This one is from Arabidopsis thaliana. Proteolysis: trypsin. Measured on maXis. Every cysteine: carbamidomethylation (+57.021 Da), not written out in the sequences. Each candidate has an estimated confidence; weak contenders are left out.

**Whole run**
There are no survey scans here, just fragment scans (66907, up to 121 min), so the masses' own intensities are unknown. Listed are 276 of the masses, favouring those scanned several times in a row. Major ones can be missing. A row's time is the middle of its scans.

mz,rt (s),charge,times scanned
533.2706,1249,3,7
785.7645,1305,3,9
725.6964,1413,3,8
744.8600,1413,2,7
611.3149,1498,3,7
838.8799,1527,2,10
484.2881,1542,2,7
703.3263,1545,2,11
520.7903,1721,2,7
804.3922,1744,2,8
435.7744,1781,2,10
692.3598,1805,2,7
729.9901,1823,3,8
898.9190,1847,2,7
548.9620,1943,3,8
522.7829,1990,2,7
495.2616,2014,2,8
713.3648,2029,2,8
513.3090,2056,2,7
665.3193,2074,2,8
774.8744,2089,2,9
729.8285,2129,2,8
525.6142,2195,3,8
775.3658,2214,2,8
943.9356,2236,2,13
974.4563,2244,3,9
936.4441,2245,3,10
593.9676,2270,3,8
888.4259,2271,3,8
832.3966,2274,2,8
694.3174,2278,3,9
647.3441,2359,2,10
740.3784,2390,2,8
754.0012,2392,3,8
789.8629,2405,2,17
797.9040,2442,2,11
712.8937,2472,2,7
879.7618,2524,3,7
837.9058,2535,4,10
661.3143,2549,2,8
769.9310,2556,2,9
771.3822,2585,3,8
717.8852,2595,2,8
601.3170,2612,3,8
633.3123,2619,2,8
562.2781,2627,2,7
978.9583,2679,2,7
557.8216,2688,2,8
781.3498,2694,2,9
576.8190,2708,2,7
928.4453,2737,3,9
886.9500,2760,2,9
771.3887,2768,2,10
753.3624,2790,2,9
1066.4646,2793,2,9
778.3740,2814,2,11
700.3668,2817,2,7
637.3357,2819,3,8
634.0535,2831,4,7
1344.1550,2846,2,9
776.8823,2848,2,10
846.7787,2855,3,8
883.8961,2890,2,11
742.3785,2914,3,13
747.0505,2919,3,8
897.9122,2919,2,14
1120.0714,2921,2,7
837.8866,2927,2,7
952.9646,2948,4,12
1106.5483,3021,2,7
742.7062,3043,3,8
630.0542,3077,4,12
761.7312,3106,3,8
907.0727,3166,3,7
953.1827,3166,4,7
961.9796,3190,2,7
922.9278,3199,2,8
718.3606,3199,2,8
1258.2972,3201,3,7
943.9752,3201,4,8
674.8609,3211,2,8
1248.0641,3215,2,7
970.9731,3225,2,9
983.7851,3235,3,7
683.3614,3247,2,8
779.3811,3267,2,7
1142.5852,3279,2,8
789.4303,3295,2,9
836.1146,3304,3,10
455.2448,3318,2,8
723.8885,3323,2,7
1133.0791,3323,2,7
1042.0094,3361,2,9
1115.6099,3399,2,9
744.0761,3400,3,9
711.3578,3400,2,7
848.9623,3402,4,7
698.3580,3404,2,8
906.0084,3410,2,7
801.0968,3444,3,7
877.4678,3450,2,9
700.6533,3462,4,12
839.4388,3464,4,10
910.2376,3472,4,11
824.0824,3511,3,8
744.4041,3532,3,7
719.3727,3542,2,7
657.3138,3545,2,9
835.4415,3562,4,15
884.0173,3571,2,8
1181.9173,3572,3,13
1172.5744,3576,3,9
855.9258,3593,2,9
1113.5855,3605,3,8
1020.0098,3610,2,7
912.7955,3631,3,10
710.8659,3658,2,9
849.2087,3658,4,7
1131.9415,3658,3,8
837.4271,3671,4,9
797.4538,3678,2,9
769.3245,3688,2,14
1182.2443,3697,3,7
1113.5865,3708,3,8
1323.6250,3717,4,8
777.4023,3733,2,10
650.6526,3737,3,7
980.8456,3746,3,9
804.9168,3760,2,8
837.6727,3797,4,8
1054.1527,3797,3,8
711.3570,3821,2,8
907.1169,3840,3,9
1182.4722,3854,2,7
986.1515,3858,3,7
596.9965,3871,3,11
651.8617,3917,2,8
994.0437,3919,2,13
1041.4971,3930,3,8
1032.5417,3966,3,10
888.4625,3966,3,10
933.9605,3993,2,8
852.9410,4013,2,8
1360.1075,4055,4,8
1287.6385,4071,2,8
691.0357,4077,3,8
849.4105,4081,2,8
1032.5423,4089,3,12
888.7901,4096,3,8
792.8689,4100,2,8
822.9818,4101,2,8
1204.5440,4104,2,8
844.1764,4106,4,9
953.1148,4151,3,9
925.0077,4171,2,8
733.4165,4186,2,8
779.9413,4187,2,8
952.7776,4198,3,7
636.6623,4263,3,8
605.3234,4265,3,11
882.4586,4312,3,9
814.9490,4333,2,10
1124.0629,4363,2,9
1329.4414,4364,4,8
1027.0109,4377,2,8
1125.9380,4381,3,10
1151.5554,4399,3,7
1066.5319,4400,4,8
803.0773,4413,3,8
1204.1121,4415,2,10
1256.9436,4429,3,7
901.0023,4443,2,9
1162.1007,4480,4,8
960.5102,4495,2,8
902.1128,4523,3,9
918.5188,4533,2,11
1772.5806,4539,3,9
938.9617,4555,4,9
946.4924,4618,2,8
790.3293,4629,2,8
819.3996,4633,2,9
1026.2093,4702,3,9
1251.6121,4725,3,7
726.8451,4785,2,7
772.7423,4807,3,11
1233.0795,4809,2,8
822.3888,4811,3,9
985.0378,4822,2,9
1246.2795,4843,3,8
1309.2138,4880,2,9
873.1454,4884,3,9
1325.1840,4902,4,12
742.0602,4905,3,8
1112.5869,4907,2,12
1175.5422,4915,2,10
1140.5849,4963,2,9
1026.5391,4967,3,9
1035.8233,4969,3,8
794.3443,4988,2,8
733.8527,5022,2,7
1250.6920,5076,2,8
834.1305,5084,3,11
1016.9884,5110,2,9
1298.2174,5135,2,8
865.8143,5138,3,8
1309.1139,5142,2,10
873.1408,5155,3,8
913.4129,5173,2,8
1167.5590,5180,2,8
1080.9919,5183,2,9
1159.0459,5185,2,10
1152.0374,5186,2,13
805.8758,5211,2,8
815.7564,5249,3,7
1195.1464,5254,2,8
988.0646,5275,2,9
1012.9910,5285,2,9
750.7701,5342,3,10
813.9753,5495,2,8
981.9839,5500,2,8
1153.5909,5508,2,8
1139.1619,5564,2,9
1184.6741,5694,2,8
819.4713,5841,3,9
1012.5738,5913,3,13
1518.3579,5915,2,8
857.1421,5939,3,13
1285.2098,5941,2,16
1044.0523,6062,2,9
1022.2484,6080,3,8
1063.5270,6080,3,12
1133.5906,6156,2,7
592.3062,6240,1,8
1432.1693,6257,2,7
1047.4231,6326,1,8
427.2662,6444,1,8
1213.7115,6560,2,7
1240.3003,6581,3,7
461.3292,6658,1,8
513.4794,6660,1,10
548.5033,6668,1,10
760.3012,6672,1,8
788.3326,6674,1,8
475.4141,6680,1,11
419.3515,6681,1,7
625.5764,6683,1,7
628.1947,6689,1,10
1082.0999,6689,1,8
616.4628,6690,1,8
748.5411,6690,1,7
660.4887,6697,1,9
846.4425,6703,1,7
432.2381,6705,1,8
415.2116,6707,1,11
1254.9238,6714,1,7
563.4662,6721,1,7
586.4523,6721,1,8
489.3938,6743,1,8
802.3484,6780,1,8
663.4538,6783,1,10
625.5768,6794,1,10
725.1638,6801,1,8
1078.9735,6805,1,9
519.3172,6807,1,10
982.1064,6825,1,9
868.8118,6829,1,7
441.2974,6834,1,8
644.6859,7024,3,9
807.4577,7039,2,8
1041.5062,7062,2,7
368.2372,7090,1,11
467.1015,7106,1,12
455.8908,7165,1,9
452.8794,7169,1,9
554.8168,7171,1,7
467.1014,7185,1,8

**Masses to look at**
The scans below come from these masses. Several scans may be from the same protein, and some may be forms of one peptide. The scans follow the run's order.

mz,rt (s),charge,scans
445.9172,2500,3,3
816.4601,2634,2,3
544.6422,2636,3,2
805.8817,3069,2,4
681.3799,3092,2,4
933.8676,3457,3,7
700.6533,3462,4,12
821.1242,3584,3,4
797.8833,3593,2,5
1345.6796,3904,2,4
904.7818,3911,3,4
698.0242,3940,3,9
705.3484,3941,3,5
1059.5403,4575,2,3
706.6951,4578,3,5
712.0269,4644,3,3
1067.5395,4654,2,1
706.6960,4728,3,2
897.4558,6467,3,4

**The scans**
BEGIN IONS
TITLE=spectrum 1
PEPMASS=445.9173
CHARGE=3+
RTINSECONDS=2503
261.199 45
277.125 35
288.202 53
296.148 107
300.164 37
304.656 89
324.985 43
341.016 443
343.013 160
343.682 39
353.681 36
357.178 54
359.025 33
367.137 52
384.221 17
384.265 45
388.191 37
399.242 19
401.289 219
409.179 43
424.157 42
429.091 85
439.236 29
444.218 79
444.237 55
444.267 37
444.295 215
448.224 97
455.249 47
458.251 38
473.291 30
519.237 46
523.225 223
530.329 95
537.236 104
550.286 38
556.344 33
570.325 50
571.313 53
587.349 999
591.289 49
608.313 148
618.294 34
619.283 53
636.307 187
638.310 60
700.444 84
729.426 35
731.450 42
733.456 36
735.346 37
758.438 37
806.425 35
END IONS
Identified fragments: 288.202 -> y2; 401.289 -> y3; 530.329 -> y4; 587.349 -> y5; 700.444 -> y6; 409.179 -> b4; 523.225 -> b5; 636.307 -> b6; 806.425 -> b8; 384.265 -> y3-17; 570.325 -> y5-17; 618.294 -> b6-18; 619.283 -> b6-17; 608.313 -> a6; 367.137 -> internal HDN; 424.157 -> internal GHDN
Top candidate: VGHDNLIGEIIR
Estimated confidence: near certain
Next best: -
From: V-type proton ATPase catalytic subunit A (VHA-A, O23654)

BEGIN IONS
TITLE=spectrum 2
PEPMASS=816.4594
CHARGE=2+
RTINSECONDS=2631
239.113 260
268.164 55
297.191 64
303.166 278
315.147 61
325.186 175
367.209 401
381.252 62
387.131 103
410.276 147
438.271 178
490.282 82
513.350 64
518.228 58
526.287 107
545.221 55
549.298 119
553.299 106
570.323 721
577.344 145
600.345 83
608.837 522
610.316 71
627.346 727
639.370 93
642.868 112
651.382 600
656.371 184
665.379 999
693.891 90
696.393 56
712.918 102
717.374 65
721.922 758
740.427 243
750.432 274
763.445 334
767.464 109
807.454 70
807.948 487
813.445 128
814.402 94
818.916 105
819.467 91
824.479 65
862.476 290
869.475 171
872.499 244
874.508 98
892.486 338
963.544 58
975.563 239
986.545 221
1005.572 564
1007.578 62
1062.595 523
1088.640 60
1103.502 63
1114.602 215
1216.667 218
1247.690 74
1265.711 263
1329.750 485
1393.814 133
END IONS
Identified fragments: 303.166 -> y3; 570.323 -> y6; 627.346 -> y7; 740.427 -> y8; 869.475 -> y9; 1265.711 -> y13; 1393.814 -> y14; 239.113 -> b2; 367.209 -> b3; 577.344 -> b5; 763.445 -> b7; 892.486 -> b8; 1005.572 -> b9; 1062.595 -> b10; 1216.667 -> b12; 608.837 -> b12^2+; 1329.750 -> b13; 665.379 -> b13^2+; 721.922 -> b14^2+; 750.432 -> b15^2+; 553.299 -> y6-17; 610.316 -> y7-17; 1247.690 -> y13-18; 656.371 -> b13-18^2+; 712.918 -> b14-18^2+; 807.454 -> parent-18^2+; 807.948 -> parent-17^2+; 268.164 -> internal LGP; 325.186 -> internal LGPG; 381.252 -> internal PGIL; 438.271 -> internal PGILG; 526.287 -> internal PLSVE; 639.370 -> internal PLSVEL
Top candidate: THKPLSVELGPGILGN
Estimated confidence: near certain
Next best: -
From: V-type proton ATPase catalytic subunit A (VHA-A, O23654)

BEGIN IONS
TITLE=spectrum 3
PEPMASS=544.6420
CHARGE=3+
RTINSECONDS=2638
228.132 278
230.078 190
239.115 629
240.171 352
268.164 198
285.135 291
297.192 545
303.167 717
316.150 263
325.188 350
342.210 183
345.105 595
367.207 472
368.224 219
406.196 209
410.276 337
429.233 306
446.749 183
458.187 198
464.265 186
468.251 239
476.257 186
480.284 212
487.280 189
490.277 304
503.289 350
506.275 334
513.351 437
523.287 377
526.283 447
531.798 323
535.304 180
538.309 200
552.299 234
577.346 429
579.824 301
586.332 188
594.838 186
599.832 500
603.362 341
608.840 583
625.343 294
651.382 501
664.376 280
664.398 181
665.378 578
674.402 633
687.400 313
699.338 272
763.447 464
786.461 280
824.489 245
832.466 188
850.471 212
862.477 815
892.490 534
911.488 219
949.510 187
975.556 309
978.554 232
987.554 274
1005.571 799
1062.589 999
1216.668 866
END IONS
The same neutral mass as scan 2, in a different charge state and at about the same time. The peaks in common include scan 2's b7, b8, b9, b10, b12, b12^2+, b13^2+ and y3.
Identified fragments: 303.167 -> y3; 239.115 -> b2; 367.207 -> b3; 464.265 -> b4; 577.346 -> b5; 664.376 -> b6; 763.447 -> b7; 892.490 -> b8; 446.749 -> b8^2+; 1005.571 -> b9; 503.289 -> b9^2+; 1062.589 -> b10; 531.798 -> b10^2+; 1216.668 -> b12; 608.840 -> b12^2+; 665.378 -> b13^2+; 987.554 -> b9-18; 523.287 -> b10-17^2+; 599.832 -> b12-18^2+; 268.164 -> internal LGP; 316.150 -> internal SVE; 325.188 -> internal LGPG; 429.233 -> internal LSVE; 526.283 -> internal PLSVE
Top candidate: THKPLSVELGPGILGN
Estimated confidence: near certain
Next best: -
From: V-type proton ATPase catalytic subunit A (VHA-A, O23654)

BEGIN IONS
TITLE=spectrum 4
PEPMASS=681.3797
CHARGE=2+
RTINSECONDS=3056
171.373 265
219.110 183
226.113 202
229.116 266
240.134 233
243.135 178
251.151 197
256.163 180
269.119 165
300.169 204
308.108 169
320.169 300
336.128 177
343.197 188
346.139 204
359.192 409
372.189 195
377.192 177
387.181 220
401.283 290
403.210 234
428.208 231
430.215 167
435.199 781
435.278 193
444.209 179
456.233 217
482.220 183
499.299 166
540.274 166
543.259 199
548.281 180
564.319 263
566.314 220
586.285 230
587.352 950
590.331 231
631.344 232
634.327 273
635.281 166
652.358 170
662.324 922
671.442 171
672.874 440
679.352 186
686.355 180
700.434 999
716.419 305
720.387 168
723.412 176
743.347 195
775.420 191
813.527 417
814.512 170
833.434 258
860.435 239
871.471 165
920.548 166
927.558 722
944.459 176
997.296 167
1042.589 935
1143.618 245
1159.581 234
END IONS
Against scan 1, the neutral mass is about 26.01 Da heavier. Shared peaks include that scan's y3, y5 and y6. Shifted by that mass: scan 1's b4 to 435.199, b6 to 662.324.
Identified fragments: 401.283 -> y3; 587.352 -> y5; 700.434 -> y6; 813.527 -> y7; 927.558 -> y8; 1042.589 -> y9; 590.331 -> y10^2+; 320.169 -> b3; 435.199 -> b4; 662.324 -> b6; 775.420 -> b7; 944.459 -> b9-17; 634.327 -> a6; 672.874 -> parent-17^2+; 243.135 -> internal EI
Top candidate: [Delta:H(2)C(2)]-VGHDNLIGEIIR
Estimated confidence: very likely
Next best: -
From: V-type proton ATPase catalytic subunit A (VHA-A, O23654)

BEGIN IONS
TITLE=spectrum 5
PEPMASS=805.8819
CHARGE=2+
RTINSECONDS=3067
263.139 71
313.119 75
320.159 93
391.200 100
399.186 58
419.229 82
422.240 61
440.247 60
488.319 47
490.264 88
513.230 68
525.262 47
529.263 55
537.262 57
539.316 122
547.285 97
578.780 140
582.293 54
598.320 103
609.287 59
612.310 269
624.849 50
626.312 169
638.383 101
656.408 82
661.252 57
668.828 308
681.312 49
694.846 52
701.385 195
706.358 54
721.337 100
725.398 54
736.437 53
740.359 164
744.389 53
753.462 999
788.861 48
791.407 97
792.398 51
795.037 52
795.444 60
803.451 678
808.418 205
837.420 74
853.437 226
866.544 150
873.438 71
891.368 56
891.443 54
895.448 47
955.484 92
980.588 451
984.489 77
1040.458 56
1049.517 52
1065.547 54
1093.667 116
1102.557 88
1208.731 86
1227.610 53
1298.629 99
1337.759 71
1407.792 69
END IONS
Identified fragments: 313.119 -> y2; 440.247 -> b5; 539.316 -> b6; 638.383 -> b7; 1298.629 -> b15; 422.240 -> b5-18
Top candidate: VSGPVVVADGM[Oxidation]AGAAMY
Estimated confidence: very likely
Next best: -
From: V-type proton ATPase catalytic subunit A (VHA-A, O23654)

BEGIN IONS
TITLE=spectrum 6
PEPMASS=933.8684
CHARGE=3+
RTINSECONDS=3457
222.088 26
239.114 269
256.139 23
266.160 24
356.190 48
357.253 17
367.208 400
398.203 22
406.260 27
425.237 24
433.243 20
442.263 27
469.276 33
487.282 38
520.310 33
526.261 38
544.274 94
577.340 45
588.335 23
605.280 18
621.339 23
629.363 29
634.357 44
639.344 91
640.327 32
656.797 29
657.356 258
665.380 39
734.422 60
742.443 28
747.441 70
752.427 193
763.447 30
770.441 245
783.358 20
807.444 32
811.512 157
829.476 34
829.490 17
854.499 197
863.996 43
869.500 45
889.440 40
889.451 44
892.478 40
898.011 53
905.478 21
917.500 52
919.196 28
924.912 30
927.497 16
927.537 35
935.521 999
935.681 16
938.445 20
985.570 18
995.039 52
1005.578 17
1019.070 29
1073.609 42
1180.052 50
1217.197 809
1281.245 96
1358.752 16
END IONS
Against scan 2, this peptide measures about 1167.68 Da heavier. The peaks in common include that scan's b2, b3, b5, b7, b8, b9 and b13^2+.
Identified fragments: 357.253 -> y3; 811.512 -> y7; 406.260 -> y7^2+; 1073.609 -> y9; 869.500 -> y16^2+; 898.011 -> y17^2+; 1019.070 -> y19^2+; 1217.197 -> y23^2+; 1281.245 -> y24^2+; 854.499 -> y24^3+; 239.114 -> b2; 367.208 -> b3; 577.340 -> b5; 763.447 -> b7; 892.478 -> b8; 1005.578 -> b9; 665.380 -> b13^2+; 807.444 -> b16^2+; 863.996 -> b17^2+; 995.039 -> b19^2+; 266.160 -> internal HK
Top candidate: THKPLSVELGPGILGNIFDGIQRPLK
Estimated confidence: very likely
Next best: -
From: V-type proton ATPase catalytic subunit A (VHA-A, O23654)

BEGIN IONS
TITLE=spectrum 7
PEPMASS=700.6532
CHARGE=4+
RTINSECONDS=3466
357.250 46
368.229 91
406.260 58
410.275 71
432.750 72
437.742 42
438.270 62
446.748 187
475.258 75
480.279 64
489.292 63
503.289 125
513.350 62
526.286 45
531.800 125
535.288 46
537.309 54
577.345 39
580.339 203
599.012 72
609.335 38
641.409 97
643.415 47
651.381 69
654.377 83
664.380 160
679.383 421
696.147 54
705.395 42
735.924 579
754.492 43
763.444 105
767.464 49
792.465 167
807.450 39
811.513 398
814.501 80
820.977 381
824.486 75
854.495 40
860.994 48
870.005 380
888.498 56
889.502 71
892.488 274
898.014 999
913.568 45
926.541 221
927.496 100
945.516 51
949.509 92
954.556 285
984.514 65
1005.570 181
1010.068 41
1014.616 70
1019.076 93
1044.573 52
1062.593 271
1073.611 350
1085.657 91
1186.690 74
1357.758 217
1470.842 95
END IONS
Same neutral mass as scan 6, at another charge and at about the same time. Recurring here: scan 6's b16^2+, y3, y7, y7^2+, y9, y17^2+, y19^2+ and y24^3+.
Identified fragments: 357.250 -> y3; 513.350 -> y4; 641.409 -> y5; 754.492 -> y6; 811.513 -> y7; 406.260 -> y7^2+; 926.541 -> y8; 1073.611 -> y9; 537.309 -> y9^2+; 1186.690 -> y10; 1357.758 -> y12; 679.383 -> y12^2+; 1470.842 -> y13; 735.924 -> y13^2+; 792.465 -> y14^2+; 820.977 -> y15^2+; 898.014 -> y17^2+; 599.012 -> y17^3+; 954.556 -> y18^2+; 1019.076 -> y19^2+; 854.495 -> y24^3+; 577.345 -> b5; 664.380 -> b6; 763.444 -> b7; 892.488 -> b8; 446.748 -> b8^2+; 1005.570 -> b9; 503.289 -> b9^2+; 1062.593 -> b10; 531.800 -> b10^2+; 807.450 -> b16^2+; 860.994 -> y16-17^2+; 889.502 -> y17-17^2+; 1010.068 -> y19-18^2+; 437.742 -> b8-18^2+; 1044.573 -> b10-18; 696.147 -> parent-18^4+; 438.270 -> internal PGILG; 526.286 -> internal PLSVE
Top candidate: THKPLSVELGPGILGNIFDGIQRPLK
Estimated confidence: near certain
Next best: -
From: V-type proton ATPase catalytic subunit A (VHA-A, O23654)

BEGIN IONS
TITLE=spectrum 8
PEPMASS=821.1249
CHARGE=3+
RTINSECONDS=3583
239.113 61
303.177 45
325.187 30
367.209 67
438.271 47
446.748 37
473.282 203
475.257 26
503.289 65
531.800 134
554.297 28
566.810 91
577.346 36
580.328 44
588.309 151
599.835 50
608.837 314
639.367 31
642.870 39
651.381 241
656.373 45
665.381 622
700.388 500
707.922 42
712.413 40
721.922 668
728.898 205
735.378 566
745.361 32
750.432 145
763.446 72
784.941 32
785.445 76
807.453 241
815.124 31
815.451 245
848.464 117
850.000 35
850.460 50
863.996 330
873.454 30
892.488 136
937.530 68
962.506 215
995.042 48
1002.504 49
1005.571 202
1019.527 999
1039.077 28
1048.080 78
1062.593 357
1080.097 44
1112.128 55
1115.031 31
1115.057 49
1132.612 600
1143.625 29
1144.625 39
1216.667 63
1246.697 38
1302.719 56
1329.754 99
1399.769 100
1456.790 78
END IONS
Compared with scan 6, this peptide measures about 338.23 Da lighter. Recurring here: scan 6's b5, b7, b8, b9, b13^2+, b16^2+, b17^2+ and b19^2+. Shifted by that mass, divided by the ion's charge: that scan's y7 to 473.282 (y4 here), y9 to 735.378 (y6 here), y16^2+ to 700.388 (y13^2+ here), y17^2+ to 728.898 (y14^2+ here), y23^2+ to 1048.080 (y20^2+ here).
Identified fragments: 303.177 -> y2; 473.282 -> y4; 588.309 -> y5; 735.378 -> y6; 848.464 -> y7; 962.506 -> y8; 1019.527 -> y9; 1132.612 -> y10; 566.810 -> y10^2+; 1302.719 -> y12; 1399.769 -> y13; 700.388 -> y13^2+; 1456.790 -> y14; 728.898 -> y14^2+; 785.445 -> y15^2+; 1048.080 -> y20^2+; 1112.128 -> y21^2+; 239.113 -> b2; 367.209 -> b3; 577.346 -> b5; 763.446 -> b7; 892.488 -> b8; 446.748 -> b8^2+; 1005.571 -> b9; 503.289 -> b9^2+; 1062.593 -> b10; 531.800 -> b10^2+; 580.328 -> b11^2+; 1216.667 -> b12; 608.837 -> b12^2+; 1329.754 -> b13; 665.381 -> b13^2+; 721.922 -> b14^2+; 750.432 -> b15^2+; 807.453 -> b16^2+; 863.996 -> b17^2+; 937.530 -> b18^2+; 995.042 -> b19^2+; 1080.097 -> b21^2+; 1002.504 -> y9-17; 1039.077 -> y20-18^2+; 599.835 -> b12-18^2+; 656.373 -> b13-18^2+; 815.124 -> parent-18^3+; 815.451 -> parent-17^3+; 325.187 -> internal LGPG; 438.271 -> internal PGILG; 639.367 -> internal PLSVEL
Top candidate: THKPLSVELGPGILGNIFDGIQR
Estimated confidence: near certain
Next best: -
From: V-type proton ATPase catalytic subunit A (VHA-A, O23654)

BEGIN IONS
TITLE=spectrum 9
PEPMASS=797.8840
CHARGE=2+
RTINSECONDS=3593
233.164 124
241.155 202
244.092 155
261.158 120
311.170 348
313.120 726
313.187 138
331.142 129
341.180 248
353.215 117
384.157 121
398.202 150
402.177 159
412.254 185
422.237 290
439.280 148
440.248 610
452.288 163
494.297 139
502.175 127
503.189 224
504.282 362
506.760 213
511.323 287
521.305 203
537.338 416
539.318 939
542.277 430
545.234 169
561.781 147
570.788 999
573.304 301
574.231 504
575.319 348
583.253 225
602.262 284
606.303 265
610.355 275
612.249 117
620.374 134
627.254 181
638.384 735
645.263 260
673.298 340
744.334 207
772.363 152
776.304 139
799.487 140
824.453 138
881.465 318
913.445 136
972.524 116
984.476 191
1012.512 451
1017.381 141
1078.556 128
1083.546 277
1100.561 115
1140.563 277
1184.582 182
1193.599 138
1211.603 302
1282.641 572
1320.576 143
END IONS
Relative to scan 5, the neutral mass is about 16.00 Da lighter. Recurring here: that scan's b5, b6, b7 and y2. Moved by the same mass: that scan's b15 to 1282.641.
Identified fragments: 313.120 -> y2; 384.157 -> y3; 583.253 -> y6; 341.180 -> b4; 440.248 -> b5; 539.318 -> b6; 638.384 -> b7; 824.453 -> b9; 881.465 -> b10; 1012.512 -> b11; 1083.546 -> b12; 1140.563 -> b13; 1211.603 -> b14; 1282.641 -> b15; 422.237 -> b5-18; 521.305 -> b6-18; 620.374 -> b7-18; 1193.599 -> b14-18; 313.187 -> a4; 412.254 -> a5; 511.323 -> a6; 244.092 -> internal ADG; 331.142 -> internal MAGA; 353.215 -> internal GPVV
Top candidate: VSGPVVVADGMAGAAMY
Estimated confidence: near certain
Next best: -
From: V-type proton ATPase catalytic subunit A (VHA-A, O23654)

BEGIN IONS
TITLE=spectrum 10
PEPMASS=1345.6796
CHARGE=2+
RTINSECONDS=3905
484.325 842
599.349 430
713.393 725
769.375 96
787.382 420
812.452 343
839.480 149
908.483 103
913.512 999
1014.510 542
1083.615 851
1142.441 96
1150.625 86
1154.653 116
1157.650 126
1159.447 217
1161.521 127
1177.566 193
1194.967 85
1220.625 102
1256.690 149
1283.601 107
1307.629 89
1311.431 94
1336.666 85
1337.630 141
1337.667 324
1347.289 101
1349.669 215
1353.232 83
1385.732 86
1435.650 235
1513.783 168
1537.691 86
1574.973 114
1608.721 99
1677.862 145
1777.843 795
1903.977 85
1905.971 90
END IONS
Identified fragments: 484.325 -> y4; 599.349 -> y5; 713.393 -> y6; 812.452 -> y7; 913.512 -> y8; 1083.615 -> y10; 1154.653 -> y11; 1513.783 -> y14; 1903.977 -> y17; 787.382 -> b8; 1014.510 -> b10; 1177.566 -> b11; 1435.650 -> b13; 1777.843 -> b17; 769.375 -> b8-18; 1336.666 -> parent-18^2+
Top candidate: LEGDSATIQVYEETAGLTVNDPVLR
Estimated confidence: very likely
Next best: -
From: V-type proton ATPase catalytic subunit A (VHA-A, O23654)

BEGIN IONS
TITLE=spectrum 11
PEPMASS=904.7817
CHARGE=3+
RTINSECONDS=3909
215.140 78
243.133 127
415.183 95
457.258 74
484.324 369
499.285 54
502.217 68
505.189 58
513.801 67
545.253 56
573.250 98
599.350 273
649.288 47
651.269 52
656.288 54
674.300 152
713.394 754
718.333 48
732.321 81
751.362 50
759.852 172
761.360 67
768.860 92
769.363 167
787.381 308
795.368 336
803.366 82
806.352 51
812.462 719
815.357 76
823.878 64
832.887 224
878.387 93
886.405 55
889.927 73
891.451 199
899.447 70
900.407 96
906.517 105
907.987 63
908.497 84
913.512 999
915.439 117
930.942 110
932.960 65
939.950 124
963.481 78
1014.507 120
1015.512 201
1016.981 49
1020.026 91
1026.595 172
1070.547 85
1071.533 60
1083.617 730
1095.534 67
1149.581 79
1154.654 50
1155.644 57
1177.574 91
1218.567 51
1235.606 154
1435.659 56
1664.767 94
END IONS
Against scan 10, the neutral mass is about 21.98 Da heavier. The peaks in common include that scan's b11, y4, y5, y6, y7, y8, y10 and y11.
Identified fragments: 484.324 -> y4; 599.350 -> y5; 713.394 -> y6; 812.462 -> y7; 913.512 -> y8; 457.258 -> y8^2+; 1026.595 -> y9; 513.801 -> y9^2+; 1083.617 -> y10; 1154.654 -> y11; 899.447 -> y16^2+; 963.481 -> y17^2+; 1020.026 -> y18^2+; 1070.547 -> y19^2+; 1149.581 -> y21^2+; 1235.606 -> y23^2+; 243.133 -> b2; 415.183 -> b4; 502.217 -> b5; 573.250 -> b6; 674.300 -> b7; 787.381 -> b8; 915.439 -> b9; 1014.507 -> b10; 1177.574 -> b11; 656.288 -> b7-18; 769.363 -> b8-18; 215.140 -> a2; 545.253 -> a6
Top candidate: LEGDSATIQVYEETAGLTVNDPVLR + a sodium ion in place of a proton (+21.982 Da) (site open)
Estimated confidence: very likely
Next best: -
From: V-type proton ATPase catalytic subunit A (VHA-A, O23654)

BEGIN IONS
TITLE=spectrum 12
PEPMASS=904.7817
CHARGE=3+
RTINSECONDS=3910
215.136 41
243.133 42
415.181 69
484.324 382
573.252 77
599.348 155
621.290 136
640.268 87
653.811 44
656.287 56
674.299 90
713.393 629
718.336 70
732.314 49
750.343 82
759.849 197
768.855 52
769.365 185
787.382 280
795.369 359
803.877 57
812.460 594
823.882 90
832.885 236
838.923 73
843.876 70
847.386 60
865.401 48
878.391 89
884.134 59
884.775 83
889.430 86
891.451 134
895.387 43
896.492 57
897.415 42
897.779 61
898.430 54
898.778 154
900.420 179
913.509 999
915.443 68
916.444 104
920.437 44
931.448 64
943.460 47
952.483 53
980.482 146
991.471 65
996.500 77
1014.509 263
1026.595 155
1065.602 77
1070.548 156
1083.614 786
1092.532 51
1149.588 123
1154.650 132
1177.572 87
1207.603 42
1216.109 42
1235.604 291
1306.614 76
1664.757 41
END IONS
Same precursor as scan 11 and at about the same time. A modification may sit on another residue here, which would move the fragments between the two sites. The peaks in common include scan 11's y7, y8, y9, y10, y11, y19^2+, y21^2+ and y23^2+.
Identified fragments: 484.324 -> y4; 599.348 -> y5; 713.393 -> y6; 812.460 -> y7; 913.509 -> y8; 1026.595 -> y9; 1083.614 -> y10; 1154.650 -> y11; 1070.548 -> y19^2+; 1149.588 -> y21^2+; 1235.604 -> y23^2+; 243.133 -> b2; 415.181 -> b4; 573.252 -> b6; 674.299 -> b7; 787.382 -> b8; 915.443 -> b9; 1014.509 -> b10; 1177.572 -> b11; 1306.614 -> b12; 1065.602 -> y10-18; 656.287 -> b7-18; 769.365 -> b8-18; 996.500 -> b10-18; 215.136 -> a2; 898.778 -> parent-18^3+
Top candidate: LEGDSATIQVYEETAGLTVNDPVLR and a sodium ion in place of a proton (+21.982 Da), position not fixed by the fragments
Estimated confidence: very likely
Next best: -
From: V-type proton ATPase catalytic subunit A (VHA-A, O23654)

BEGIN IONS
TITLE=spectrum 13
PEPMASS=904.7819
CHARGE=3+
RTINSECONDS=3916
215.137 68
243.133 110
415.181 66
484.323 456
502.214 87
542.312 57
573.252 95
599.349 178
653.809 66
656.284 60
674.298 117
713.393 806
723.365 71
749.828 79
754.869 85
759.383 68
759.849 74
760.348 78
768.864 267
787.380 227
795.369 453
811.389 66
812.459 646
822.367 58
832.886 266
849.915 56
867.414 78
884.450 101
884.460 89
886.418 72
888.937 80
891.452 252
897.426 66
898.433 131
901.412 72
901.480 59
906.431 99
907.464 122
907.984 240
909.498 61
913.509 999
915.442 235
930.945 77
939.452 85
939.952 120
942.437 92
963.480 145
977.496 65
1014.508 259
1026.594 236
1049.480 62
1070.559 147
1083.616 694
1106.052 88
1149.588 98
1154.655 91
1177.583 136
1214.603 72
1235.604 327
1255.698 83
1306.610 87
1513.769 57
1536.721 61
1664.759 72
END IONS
Same precursor as scan 11 and at about the same time. A modification may sit on another residue here, which would move the fragments between the two sites. Recurring here: scan 11's y8, y9, y10, y11, y17^2+, y19^2+, y21^2+ and y23^2+.
Identified fragments: 484.323 -> y4; 599.349 -> y5; 713.393 -> y6; 812.459 -> y7; 913.509 -> y8; 1026.594 -> y9; 1083.616 -> y10; 542.312 -> y10^2+; 1154.655 -> y11; 1255.698 -> y12; 849.915 -> y15^2+; 963.480 -> y17^2+; 1070.559 -> y19^2+; 1106.052 -> y20^2+; 1149.588 -> y21^2+; 1235.604 -> y23^2+; 243.133 -> b2; 415.181 -> b4; 502.214 -> b5; 573.252 -> b6; 674.298 -> b7; 787.380 -> b8; 915.442 -> b9; 1014.508 -> b10; 1177.583 -> b11; 1306.610 -> b12; 759.383 -> y14-18^2+; 656.284 -> b7-18; 897.426 -> b9-18; 215.137 -> a2
Top candidate: LEGDSATIQVYEETAGLTVNDPVLR + a sodium ion in place of a proton (+21.982 Da) (site open)
Estimated confidence: very likely
Next best: -
From: V-type proton ATPase catalytic subunit A (VHA-A, O23654)

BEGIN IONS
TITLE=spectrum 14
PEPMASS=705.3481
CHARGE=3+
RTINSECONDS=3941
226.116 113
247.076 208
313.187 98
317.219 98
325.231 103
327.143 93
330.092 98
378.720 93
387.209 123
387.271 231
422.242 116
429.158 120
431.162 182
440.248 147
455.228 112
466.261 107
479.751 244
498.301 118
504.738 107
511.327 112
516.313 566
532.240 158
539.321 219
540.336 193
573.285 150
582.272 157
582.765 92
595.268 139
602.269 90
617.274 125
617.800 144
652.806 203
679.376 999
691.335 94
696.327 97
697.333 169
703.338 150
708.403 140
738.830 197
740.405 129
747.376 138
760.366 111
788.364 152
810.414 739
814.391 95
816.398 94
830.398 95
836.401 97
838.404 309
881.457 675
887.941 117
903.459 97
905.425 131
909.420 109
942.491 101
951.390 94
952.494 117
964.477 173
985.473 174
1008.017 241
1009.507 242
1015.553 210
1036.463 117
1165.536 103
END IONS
Identified fragments: 387.271 -> y3; 516.313 -> y4; 679.376 -> y5; 810.414 -> y6; 881.457 -> y7; 952.494 -> y8; 1009.507 -> y9; 738.830 -> y14^2+; 788.364 -> y15^2+; 964.477 -> y19^2+; 440.248 -> b5; 539.321 -> b6; 903.459 -> b10; 498.301 -> y4-18; 226.116 -> b3-18; 422.242 -> b5-18; 511.327 -> a6
Top candidate: VSGPVVVADGMAGAAMYELVR with a sodium ion in place of a proton (+21.982 Da) (unlocalised)
Estimated confidence: very likely
Next best: -
From: V-type proton ATPase catalytic subunit A (VHA-A, O23654)

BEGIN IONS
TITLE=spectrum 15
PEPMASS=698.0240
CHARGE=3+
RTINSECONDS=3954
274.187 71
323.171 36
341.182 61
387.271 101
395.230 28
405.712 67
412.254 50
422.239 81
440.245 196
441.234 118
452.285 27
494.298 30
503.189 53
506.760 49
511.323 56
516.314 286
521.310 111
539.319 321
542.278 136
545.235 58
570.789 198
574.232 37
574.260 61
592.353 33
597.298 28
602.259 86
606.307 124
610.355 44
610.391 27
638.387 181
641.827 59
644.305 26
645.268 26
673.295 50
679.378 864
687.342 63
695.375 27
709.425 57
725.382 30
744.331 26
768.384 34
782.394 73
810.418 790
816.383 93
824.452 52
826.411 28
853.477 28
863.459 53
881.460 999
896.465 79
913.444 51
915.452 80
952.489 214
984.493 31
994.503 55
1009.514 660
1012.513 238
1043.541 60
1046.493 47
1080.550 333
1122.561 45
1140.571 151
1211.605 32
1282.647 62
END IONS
Relative to scan 14, this peptide measures about 21.97 Da lighter. Shared peaks include scan 14's b6, y3, y4, y5, y6, y8 and y9.
Identified fragments: 274.187 -> y2; 387.271 -> y3; 516.314 -> y4; 679.378 -> y5; 810.418 -> y6; 405.712 -> y6^2+; 441.234 -> y7^2+; 952.489 -> y8; 1009.514 -> y9; 1080.550 -> y10; 341.182 -> b4; 539.319 -> b6; 638.387 -> b7; 709.425 -> b8; 824.452 -> b9; 1012.513 -> b11; 1140.571 -> b13; 1211.605 -> b14; 1282.647 -> b15; 597.298 -> y11-18^2+; 323.171 -> b4-18; 422.239 -> b5-18; 521.310 -> b6-18; 863.459 -> b10-18; 994.503 -> b11-18; 1122.561 -> b13-18; 511.323 -> a6; 610.391 -> a7
Top candidate: VSGPVVVADGMAGAAMYELVR
Estimated confidence: near certain
Next best: -
From: V-type proton ATPase catalytic subunit A (VHA-A, O23654)

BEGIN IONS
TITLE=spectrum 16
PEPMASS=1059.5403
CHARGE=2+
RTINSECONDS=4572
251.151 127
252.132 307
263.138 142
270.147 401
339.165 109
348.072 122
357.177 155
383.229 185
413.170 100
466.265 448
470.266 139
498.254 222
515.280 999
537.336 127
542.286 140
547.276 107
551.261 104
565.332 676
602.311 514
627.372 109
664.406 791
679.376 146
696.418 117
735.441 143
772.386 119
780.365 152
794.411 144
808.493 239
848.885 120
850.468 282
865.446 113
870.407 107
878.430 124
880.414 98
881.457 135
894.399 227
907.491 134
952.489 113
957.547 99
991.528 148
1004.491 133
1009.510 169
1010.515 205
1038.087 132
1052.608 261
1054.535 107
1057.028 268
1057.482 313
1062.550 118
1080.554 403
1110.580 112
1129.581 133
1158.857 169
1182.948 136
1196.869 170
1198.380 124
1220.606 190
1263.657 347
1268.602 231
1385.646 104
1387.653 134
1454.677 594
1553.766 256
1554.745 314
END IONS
Relative to scan 15, the neutral mass is about 26.02 Da heavier. Shared peaks include scan 15's y5, y8, y9 and y10. Shifted by that mass: scan 15's b6 to 565.332, b7 to 664.406, b8 to 735.441, b9 to 850.468.
Identified fragments: 679.376 -> y5; 881.457 -> y7; 952.489 -> y8; 1009.510 -> y9; 1080.554 -> y10; 1268.602 -> y12; 1454.677 -> y14; 1553.766 -> y15; 270.147 -> b3; 466.265 -> b5; 565.332 -> b6; 664.406 -> b7; 735.441 -> b8; 850.468 -> b9; 907.491 -> b10; 1062.550 -> y10-18; 252.132 -> b3-18; 1010.515 -> y9 isotope
Top candidate: [Delta:H(2)C(2)]-VSGPVVVADGMAGAAMYELVR
Estimated confidence: very likely
Next best: -
From: V-type proton ATPase catalytic subunit A (VHA-A, O23654)

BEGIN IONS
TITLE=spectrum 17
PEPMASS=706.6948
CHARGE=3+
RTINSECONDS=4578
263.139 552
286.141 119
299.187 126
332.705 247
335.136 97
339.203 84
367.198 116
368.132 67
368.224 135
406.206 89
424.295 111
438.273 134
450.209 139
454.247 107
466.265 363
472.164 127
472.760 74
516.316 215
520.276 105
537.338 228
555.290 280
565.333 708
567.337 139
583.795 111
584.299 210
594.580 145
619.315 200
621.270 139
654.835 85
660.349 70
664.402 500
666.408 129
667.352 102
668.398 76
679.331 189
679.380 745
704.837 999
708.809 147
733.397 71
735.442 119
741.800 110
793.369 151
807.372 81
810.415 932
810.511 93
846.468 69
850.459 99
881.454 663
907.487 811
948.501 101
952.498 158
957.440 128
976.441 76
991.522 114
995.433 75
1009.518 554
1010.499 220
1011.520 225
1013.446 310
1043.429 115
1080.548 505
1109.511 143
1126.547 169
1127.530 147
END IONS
Same neutral mass as scan 16, in a different charge state and at about the same time. Recurring here: scan 16's b8, b9, b10, y5, y7, y8, y9 and y10.
Identified fragments: 516.316 -> y4; 679.380 -> y5; 810.415 -> y6; 881.454 -> y7; 952.498 -> y8; 1009.518 -> y9; 1080.548 -> y10; 367.198 -> b4; 466.265 -> b5; 565.333 -> b6; 664.402 -> b7; 735.442 -> b8; 850.459 -> b9; 907.487 -> b10; 339.203 -> a4; 438.273 -> a5; 537.338 -> a6; 286.141 -> internal VAD
Top candidate: [Delta:H(2)C(2)]-VSGPVVVADGMAGAAMYELVR
Estimated confidence: likely
Next best: -
From: V-type proton ATPase catalytic subunit A (VHA-A, O23654), if the peptide is right

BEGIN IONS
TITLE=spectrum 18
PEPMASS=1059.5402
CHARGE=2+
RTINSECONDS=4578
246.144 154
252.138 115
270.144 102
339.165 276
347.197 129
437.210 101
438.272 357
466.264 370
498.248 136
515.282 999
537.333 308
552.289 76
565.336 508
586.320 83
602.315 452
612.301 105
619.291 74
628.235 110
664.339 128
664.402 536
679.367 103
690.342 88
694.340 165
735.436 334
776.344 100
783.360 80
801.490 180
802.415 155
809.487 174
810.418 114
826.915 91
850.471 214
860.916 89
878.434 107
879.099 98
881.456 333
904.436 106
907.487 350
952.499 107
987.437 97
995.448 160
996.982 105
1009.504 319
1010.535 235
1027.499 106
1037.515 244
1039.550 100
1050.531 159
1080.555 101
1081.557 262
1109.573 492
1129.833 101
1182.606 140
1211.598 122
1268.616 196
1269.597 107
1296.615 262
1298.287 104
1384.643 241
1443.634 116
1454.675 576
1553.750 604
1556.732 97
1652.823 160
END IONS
Same precursor as scan 16 and at about the same time. Recurring here: that scan's y5, y7, y8, y9, y10, y12, y14 and y15.
Identified fragments: 679.367 -> y5; 810.418 -> y6; 881.456 -> y7; 952.499 -> y8; 1009.504 -> y9; 1080.555 -> y10; 1211.598 -> y11; 1268.616 -> y12; 1454.675 -> y14; 1553.750 -> y15; 1652.823 -> y16; 826.915 -> y16^2+; 996.982 -> y20^2+; 270.144 -> b3; 466.264 -> b5; 565.336 -> b6; 664.402 -> b7; 735.436 -> b8; 850.471 -> b9; 907.487 -> b10; 1109.573 -> b12; 252.138 -> b3-18; 438.272 -> a5; 1050.531 -> parent-18^2+
Top candidate: [Delta:H(2)C(2)]-VSGPVVVADGMAGAAMYELVR
Estimated confidence: very likely
Next best: -
From: V-type proton ATPase catalytic subunit A (VHA-A, O23654)

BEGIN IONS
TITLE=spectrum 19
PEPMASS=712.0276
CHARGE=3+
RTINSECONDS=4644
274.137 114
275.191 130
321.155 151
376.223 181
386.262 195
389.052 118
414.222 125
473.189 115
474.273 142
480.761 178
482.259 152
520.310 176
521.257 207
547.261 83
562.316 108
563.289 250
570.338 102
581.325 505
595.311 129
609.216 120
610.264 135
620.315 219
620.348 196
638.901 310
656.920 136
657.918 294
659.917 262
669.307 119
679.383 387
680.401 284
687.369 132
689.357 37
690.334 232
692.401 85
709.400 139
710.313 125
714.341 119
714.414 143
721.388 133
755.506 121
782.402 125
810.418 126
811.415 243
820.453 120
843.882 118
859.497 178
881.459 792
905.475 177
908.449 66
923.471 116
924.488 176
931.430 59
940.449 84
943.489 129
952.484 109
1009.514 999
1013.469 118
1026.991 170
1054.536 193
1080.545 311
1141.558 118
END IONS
Compared with scan 15, the neutral mass is about 42.01 Da heavier. The peaks in common include scan 15's y5, y6, y8, y9 and y10. Shifted by that mass: that scan's b6 to 581.325, b7 to 680.401, b11 to 1054.536.
Identified fragments: 679.383 -> y5; 810.418 -> y6; 881.459 -> y7; 952.484 -> y8; 1009.514 -> y9; 1080.545 -> y10; 482.259 -> b5; 581.325 -> b6; 680.401 -> b7; 923.471 -> b10; 1054.536 -> b11; 905.475 -> b10-18
Top candidate: [Acetyl]-VSGPVVVADGMAGAAMYELVR
Estimated confidence: very likely
Next best: -
From: V-type proton ATPase catalytic subunit A (VHA-A, O23654)

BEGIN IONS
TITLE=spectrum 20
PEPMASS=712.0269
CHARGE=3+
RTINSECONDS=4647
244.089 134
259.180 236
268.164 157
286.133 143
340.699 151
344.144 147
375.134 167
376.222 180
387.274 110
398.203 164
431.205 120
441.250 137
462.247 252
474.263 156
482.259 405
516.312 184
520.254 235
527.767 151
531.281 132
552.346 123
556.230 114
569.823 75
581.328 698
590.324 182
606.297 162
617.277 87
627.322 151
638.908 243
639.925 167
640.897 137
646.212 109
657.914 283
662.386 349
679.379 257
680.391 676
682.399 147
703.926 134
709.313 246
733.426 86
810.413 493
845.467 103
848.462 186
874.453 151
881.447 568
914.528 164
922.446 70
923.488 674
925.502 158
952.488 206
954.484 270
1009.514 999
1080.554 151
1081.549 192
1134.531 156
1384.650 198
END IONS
Same precursor as scan 19 and at about the same time. Recurring here: that scan's b7, b10, y5, y6, y7, y8, y9 and y10.
Identified fragments: 387.274 -> y3; 516.312 -> y4; 679.379 -> y5; 810.413 -> y6; 881.447 -> y7; 952.488 -> y8; 1009.514 -> y9; 1080.554 -> y10; 606.297 -> y11^2+; 482.259 -> b5; 581.328 -> b6; 680.391 -> b7; 923.488 -> b10; 662.386 -> b7-18; 733.426 -> b8-18; 848.462 -> b9-18; 375.134 -> internal ADGM; 1081.549 -> y10 isotope
Top candidate: [Acetyl]-VSGPVVVADGMAGAAMYELVR
Estimated confidence: very likely
Next best: -
From: V-type proton ATPase catalytic subunit A (VHA-A, O23654)

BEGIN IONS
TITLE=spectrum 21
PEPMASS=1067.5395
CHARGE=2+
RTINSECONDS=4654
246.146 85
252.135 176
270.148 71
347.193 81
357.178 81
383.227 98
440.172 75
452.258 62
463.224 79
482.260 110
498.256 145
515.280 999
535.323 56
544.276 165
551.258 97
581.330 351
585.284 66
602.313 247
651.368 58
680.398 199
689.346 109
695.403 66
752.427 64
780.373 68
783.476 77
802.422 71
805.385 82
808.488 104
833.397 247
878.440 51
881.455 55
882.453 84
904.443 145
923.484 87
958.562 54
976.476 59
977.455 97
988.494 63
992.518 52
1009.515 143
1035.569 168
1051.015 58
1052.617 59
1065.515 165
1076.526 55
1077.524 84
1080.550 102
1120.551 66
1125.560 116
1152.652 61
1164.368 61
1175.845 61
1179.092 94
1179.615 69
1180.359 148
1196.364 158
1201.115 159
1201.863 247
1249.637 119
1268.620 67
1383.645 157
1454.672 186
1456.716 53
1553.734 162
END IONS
Identified fragments: 881.455 -> y7; 1009.515 -> y9; 1080.550 -> y10; 1268.620 -> y12; 1383.645 -> y13; 1454.672 -> y14; 1553.734 -> y15; 482.260 -> b5; 581.330 -> b6; 680.398 -> b7; 923.484 -> b10; 1125.560 -> b12; 988.494 -> y20-17^2+
Top candidate: [Acetyl]-VSGPVVVADGMAGAAMYELVR
Estimated confidence: toss-up
Next best: -
From: V-type proton ATPase catalytic subunit A (VHA-A, O23654), if the peptide is right

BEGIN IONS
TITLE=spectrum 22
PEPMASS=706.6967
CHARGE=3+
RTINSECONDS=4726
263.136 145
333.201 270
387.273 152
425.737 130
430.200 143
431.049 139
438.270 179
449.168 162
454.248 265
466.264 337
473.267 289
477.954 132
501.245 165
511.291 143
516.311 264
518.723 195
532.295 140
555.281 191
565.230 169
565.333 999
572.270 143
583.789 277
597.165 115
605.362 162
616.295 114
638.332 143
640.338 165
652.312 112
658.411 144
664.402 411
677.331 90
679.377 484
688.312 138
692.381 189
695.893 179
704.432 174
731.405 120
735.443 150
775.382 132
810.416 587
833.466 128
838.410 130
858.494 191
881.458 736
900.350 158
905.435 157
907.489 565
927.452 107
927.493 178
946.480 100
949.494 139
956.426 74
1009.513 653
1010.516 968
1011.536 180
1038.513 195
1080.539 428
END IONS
Same neutral mass as scan 16, at another charge, but 3 min later. Recurring here: that scan's b6, b7, b8, b10, y5, y7, y9 and y10.
Identified fragments: 387.273 -> y3; 516.311 -> y4; 679.377 -> y5; 810.416 -> y6; 881.458 -> y7; 1009.513 -> y9; 1080.539 -> y10; 466.264 -> b5; 565.333 -> b6; 664.402 -> b7; 735.443 -> b8; 907.489 -> b10; 1038.513 -> b11; 438.270 -> a5
Top candidate: [Delta:H(2)C(2)]-VSGPVVVADGMAGAAMYELVR
Estimated confidence: likely
Next best: -
From: V-type proton ATPase catalytic subunit A (VHA-A, O23654), if the peptide is right

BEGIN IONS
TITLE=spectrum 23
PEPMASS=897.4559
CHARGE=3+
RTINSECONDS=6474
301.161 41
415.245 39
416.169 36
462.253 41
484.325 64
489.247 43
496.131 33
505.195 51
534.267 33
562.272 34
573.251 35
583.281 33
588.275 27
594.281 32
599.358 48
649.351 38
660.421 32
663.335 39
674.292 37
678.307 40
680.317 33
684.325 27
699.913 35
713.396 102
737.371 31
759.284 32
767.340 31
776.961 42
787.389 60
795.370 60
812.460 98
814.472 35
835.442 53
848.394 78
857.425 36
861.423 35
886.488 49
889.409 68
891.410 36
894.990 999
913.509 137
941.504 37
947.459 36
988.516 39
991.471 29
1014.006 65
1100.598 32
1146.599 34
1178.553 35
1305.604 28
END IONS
Same neutral mass as scan 10, at another charge, but 43 min later. Recurring here: that scan's b8, y4, y5, y6, y7 and y8.
Identified fragments: 484.325 -> y4; 599.358 -> y5; 713.396 -> y6; 812.460 -> y7; 913.509 -> y8; 573.251 -> b6; 674.292 -> b7; 787.389 -> b8
Top candidate: LEGDSATIQVYEETAGLTVNDPVLR
Estimated confidence: very likely
Next best: -
From: V-type proton ATPase catalytic subunit A (VHA-A, O23654)

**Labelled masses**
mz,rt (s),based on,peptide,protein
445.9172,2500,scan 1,VGHDNLIGEIIR,VHA-A
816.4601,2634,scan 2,THKPLSVELGPGILGN,VHA-A
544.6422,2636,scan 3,THKPLSVELGPGILGN,VHA-A
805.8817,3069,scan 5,VSGPVVVADGM[Oxidation]AGAAMY,VHA-A
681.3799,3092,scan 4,[Delta:H(2)C(2)]-VGHDNLIGEIIR,VHA-A
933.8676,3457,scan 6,THKPLSVELGPGILGNIFDGIQRPLK,VHA-A
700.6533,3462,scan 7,THKPLSVELGPGILGNIFDGIQRPLK,VHA-A
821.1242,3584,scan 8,THKPLSVELGPGILGNIFDGIQR,VHA-A
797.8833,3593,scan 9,VSGPVVVADGMAGAAMY,VHA-A
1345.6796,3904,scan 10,LEGDSATIQVYEETAGLTVNDPVLR,VHA-A
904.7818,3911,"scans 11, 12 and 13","LEGDSATIQVYEETAGLTVNDPVLR and a sodium ion in place of a proton (+21.982 Da), position not fixed by the fragments",VHA-A
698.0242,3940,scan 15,VSGPVVVADGMAGAAMYELVR,VHA-A
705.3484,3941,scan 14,"VSGPVVVADGMAGAAMYELVR, carrying a sodium ion in place of a proton (+21.982 Da) at an undetermined site",VHA-A
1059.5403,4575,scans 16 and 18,[Delta:H(2)C(2)]-VSGPVVVADGMAGAAMYELVR,VHA-A
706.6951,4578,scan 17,[Delta:H(2)C(2)]-VSGPVVVADGMAGAAMYELVR (uncertain),"VHA-A, if the peptide is right"
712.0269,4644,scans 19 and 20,[Acetyl]-VSGPVVVADGMAGAAMYELVR,VHA-A
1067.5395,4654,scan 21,[Acetyl]-VSGPVVVADGMAGAAMYELVR (only a guess),"VHA-A, if the peptide is right"
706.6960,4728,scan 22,[Delta:H(2)C(2)]-VSGPVVVADGMAGAAMYELVR (uncertain),"VHA-A, if the peptide is right"
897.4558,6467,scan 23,LEGDSATIQVYEETAGLTVNDPVLR,VHA-A

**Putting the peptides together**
- Scans 1, 2, 3, 4, 5, 6, 7, 8, 9, 10, 11, 12, 13, 14, 15, 16, 18, 19, 20 and 23: 7 peptides of V-type proton ATPase catalytic subunit A (VHA-A, O23654). These scans cover residues 27-110 of its 623 residues. Scans 17, 21 and 22 may belong here too.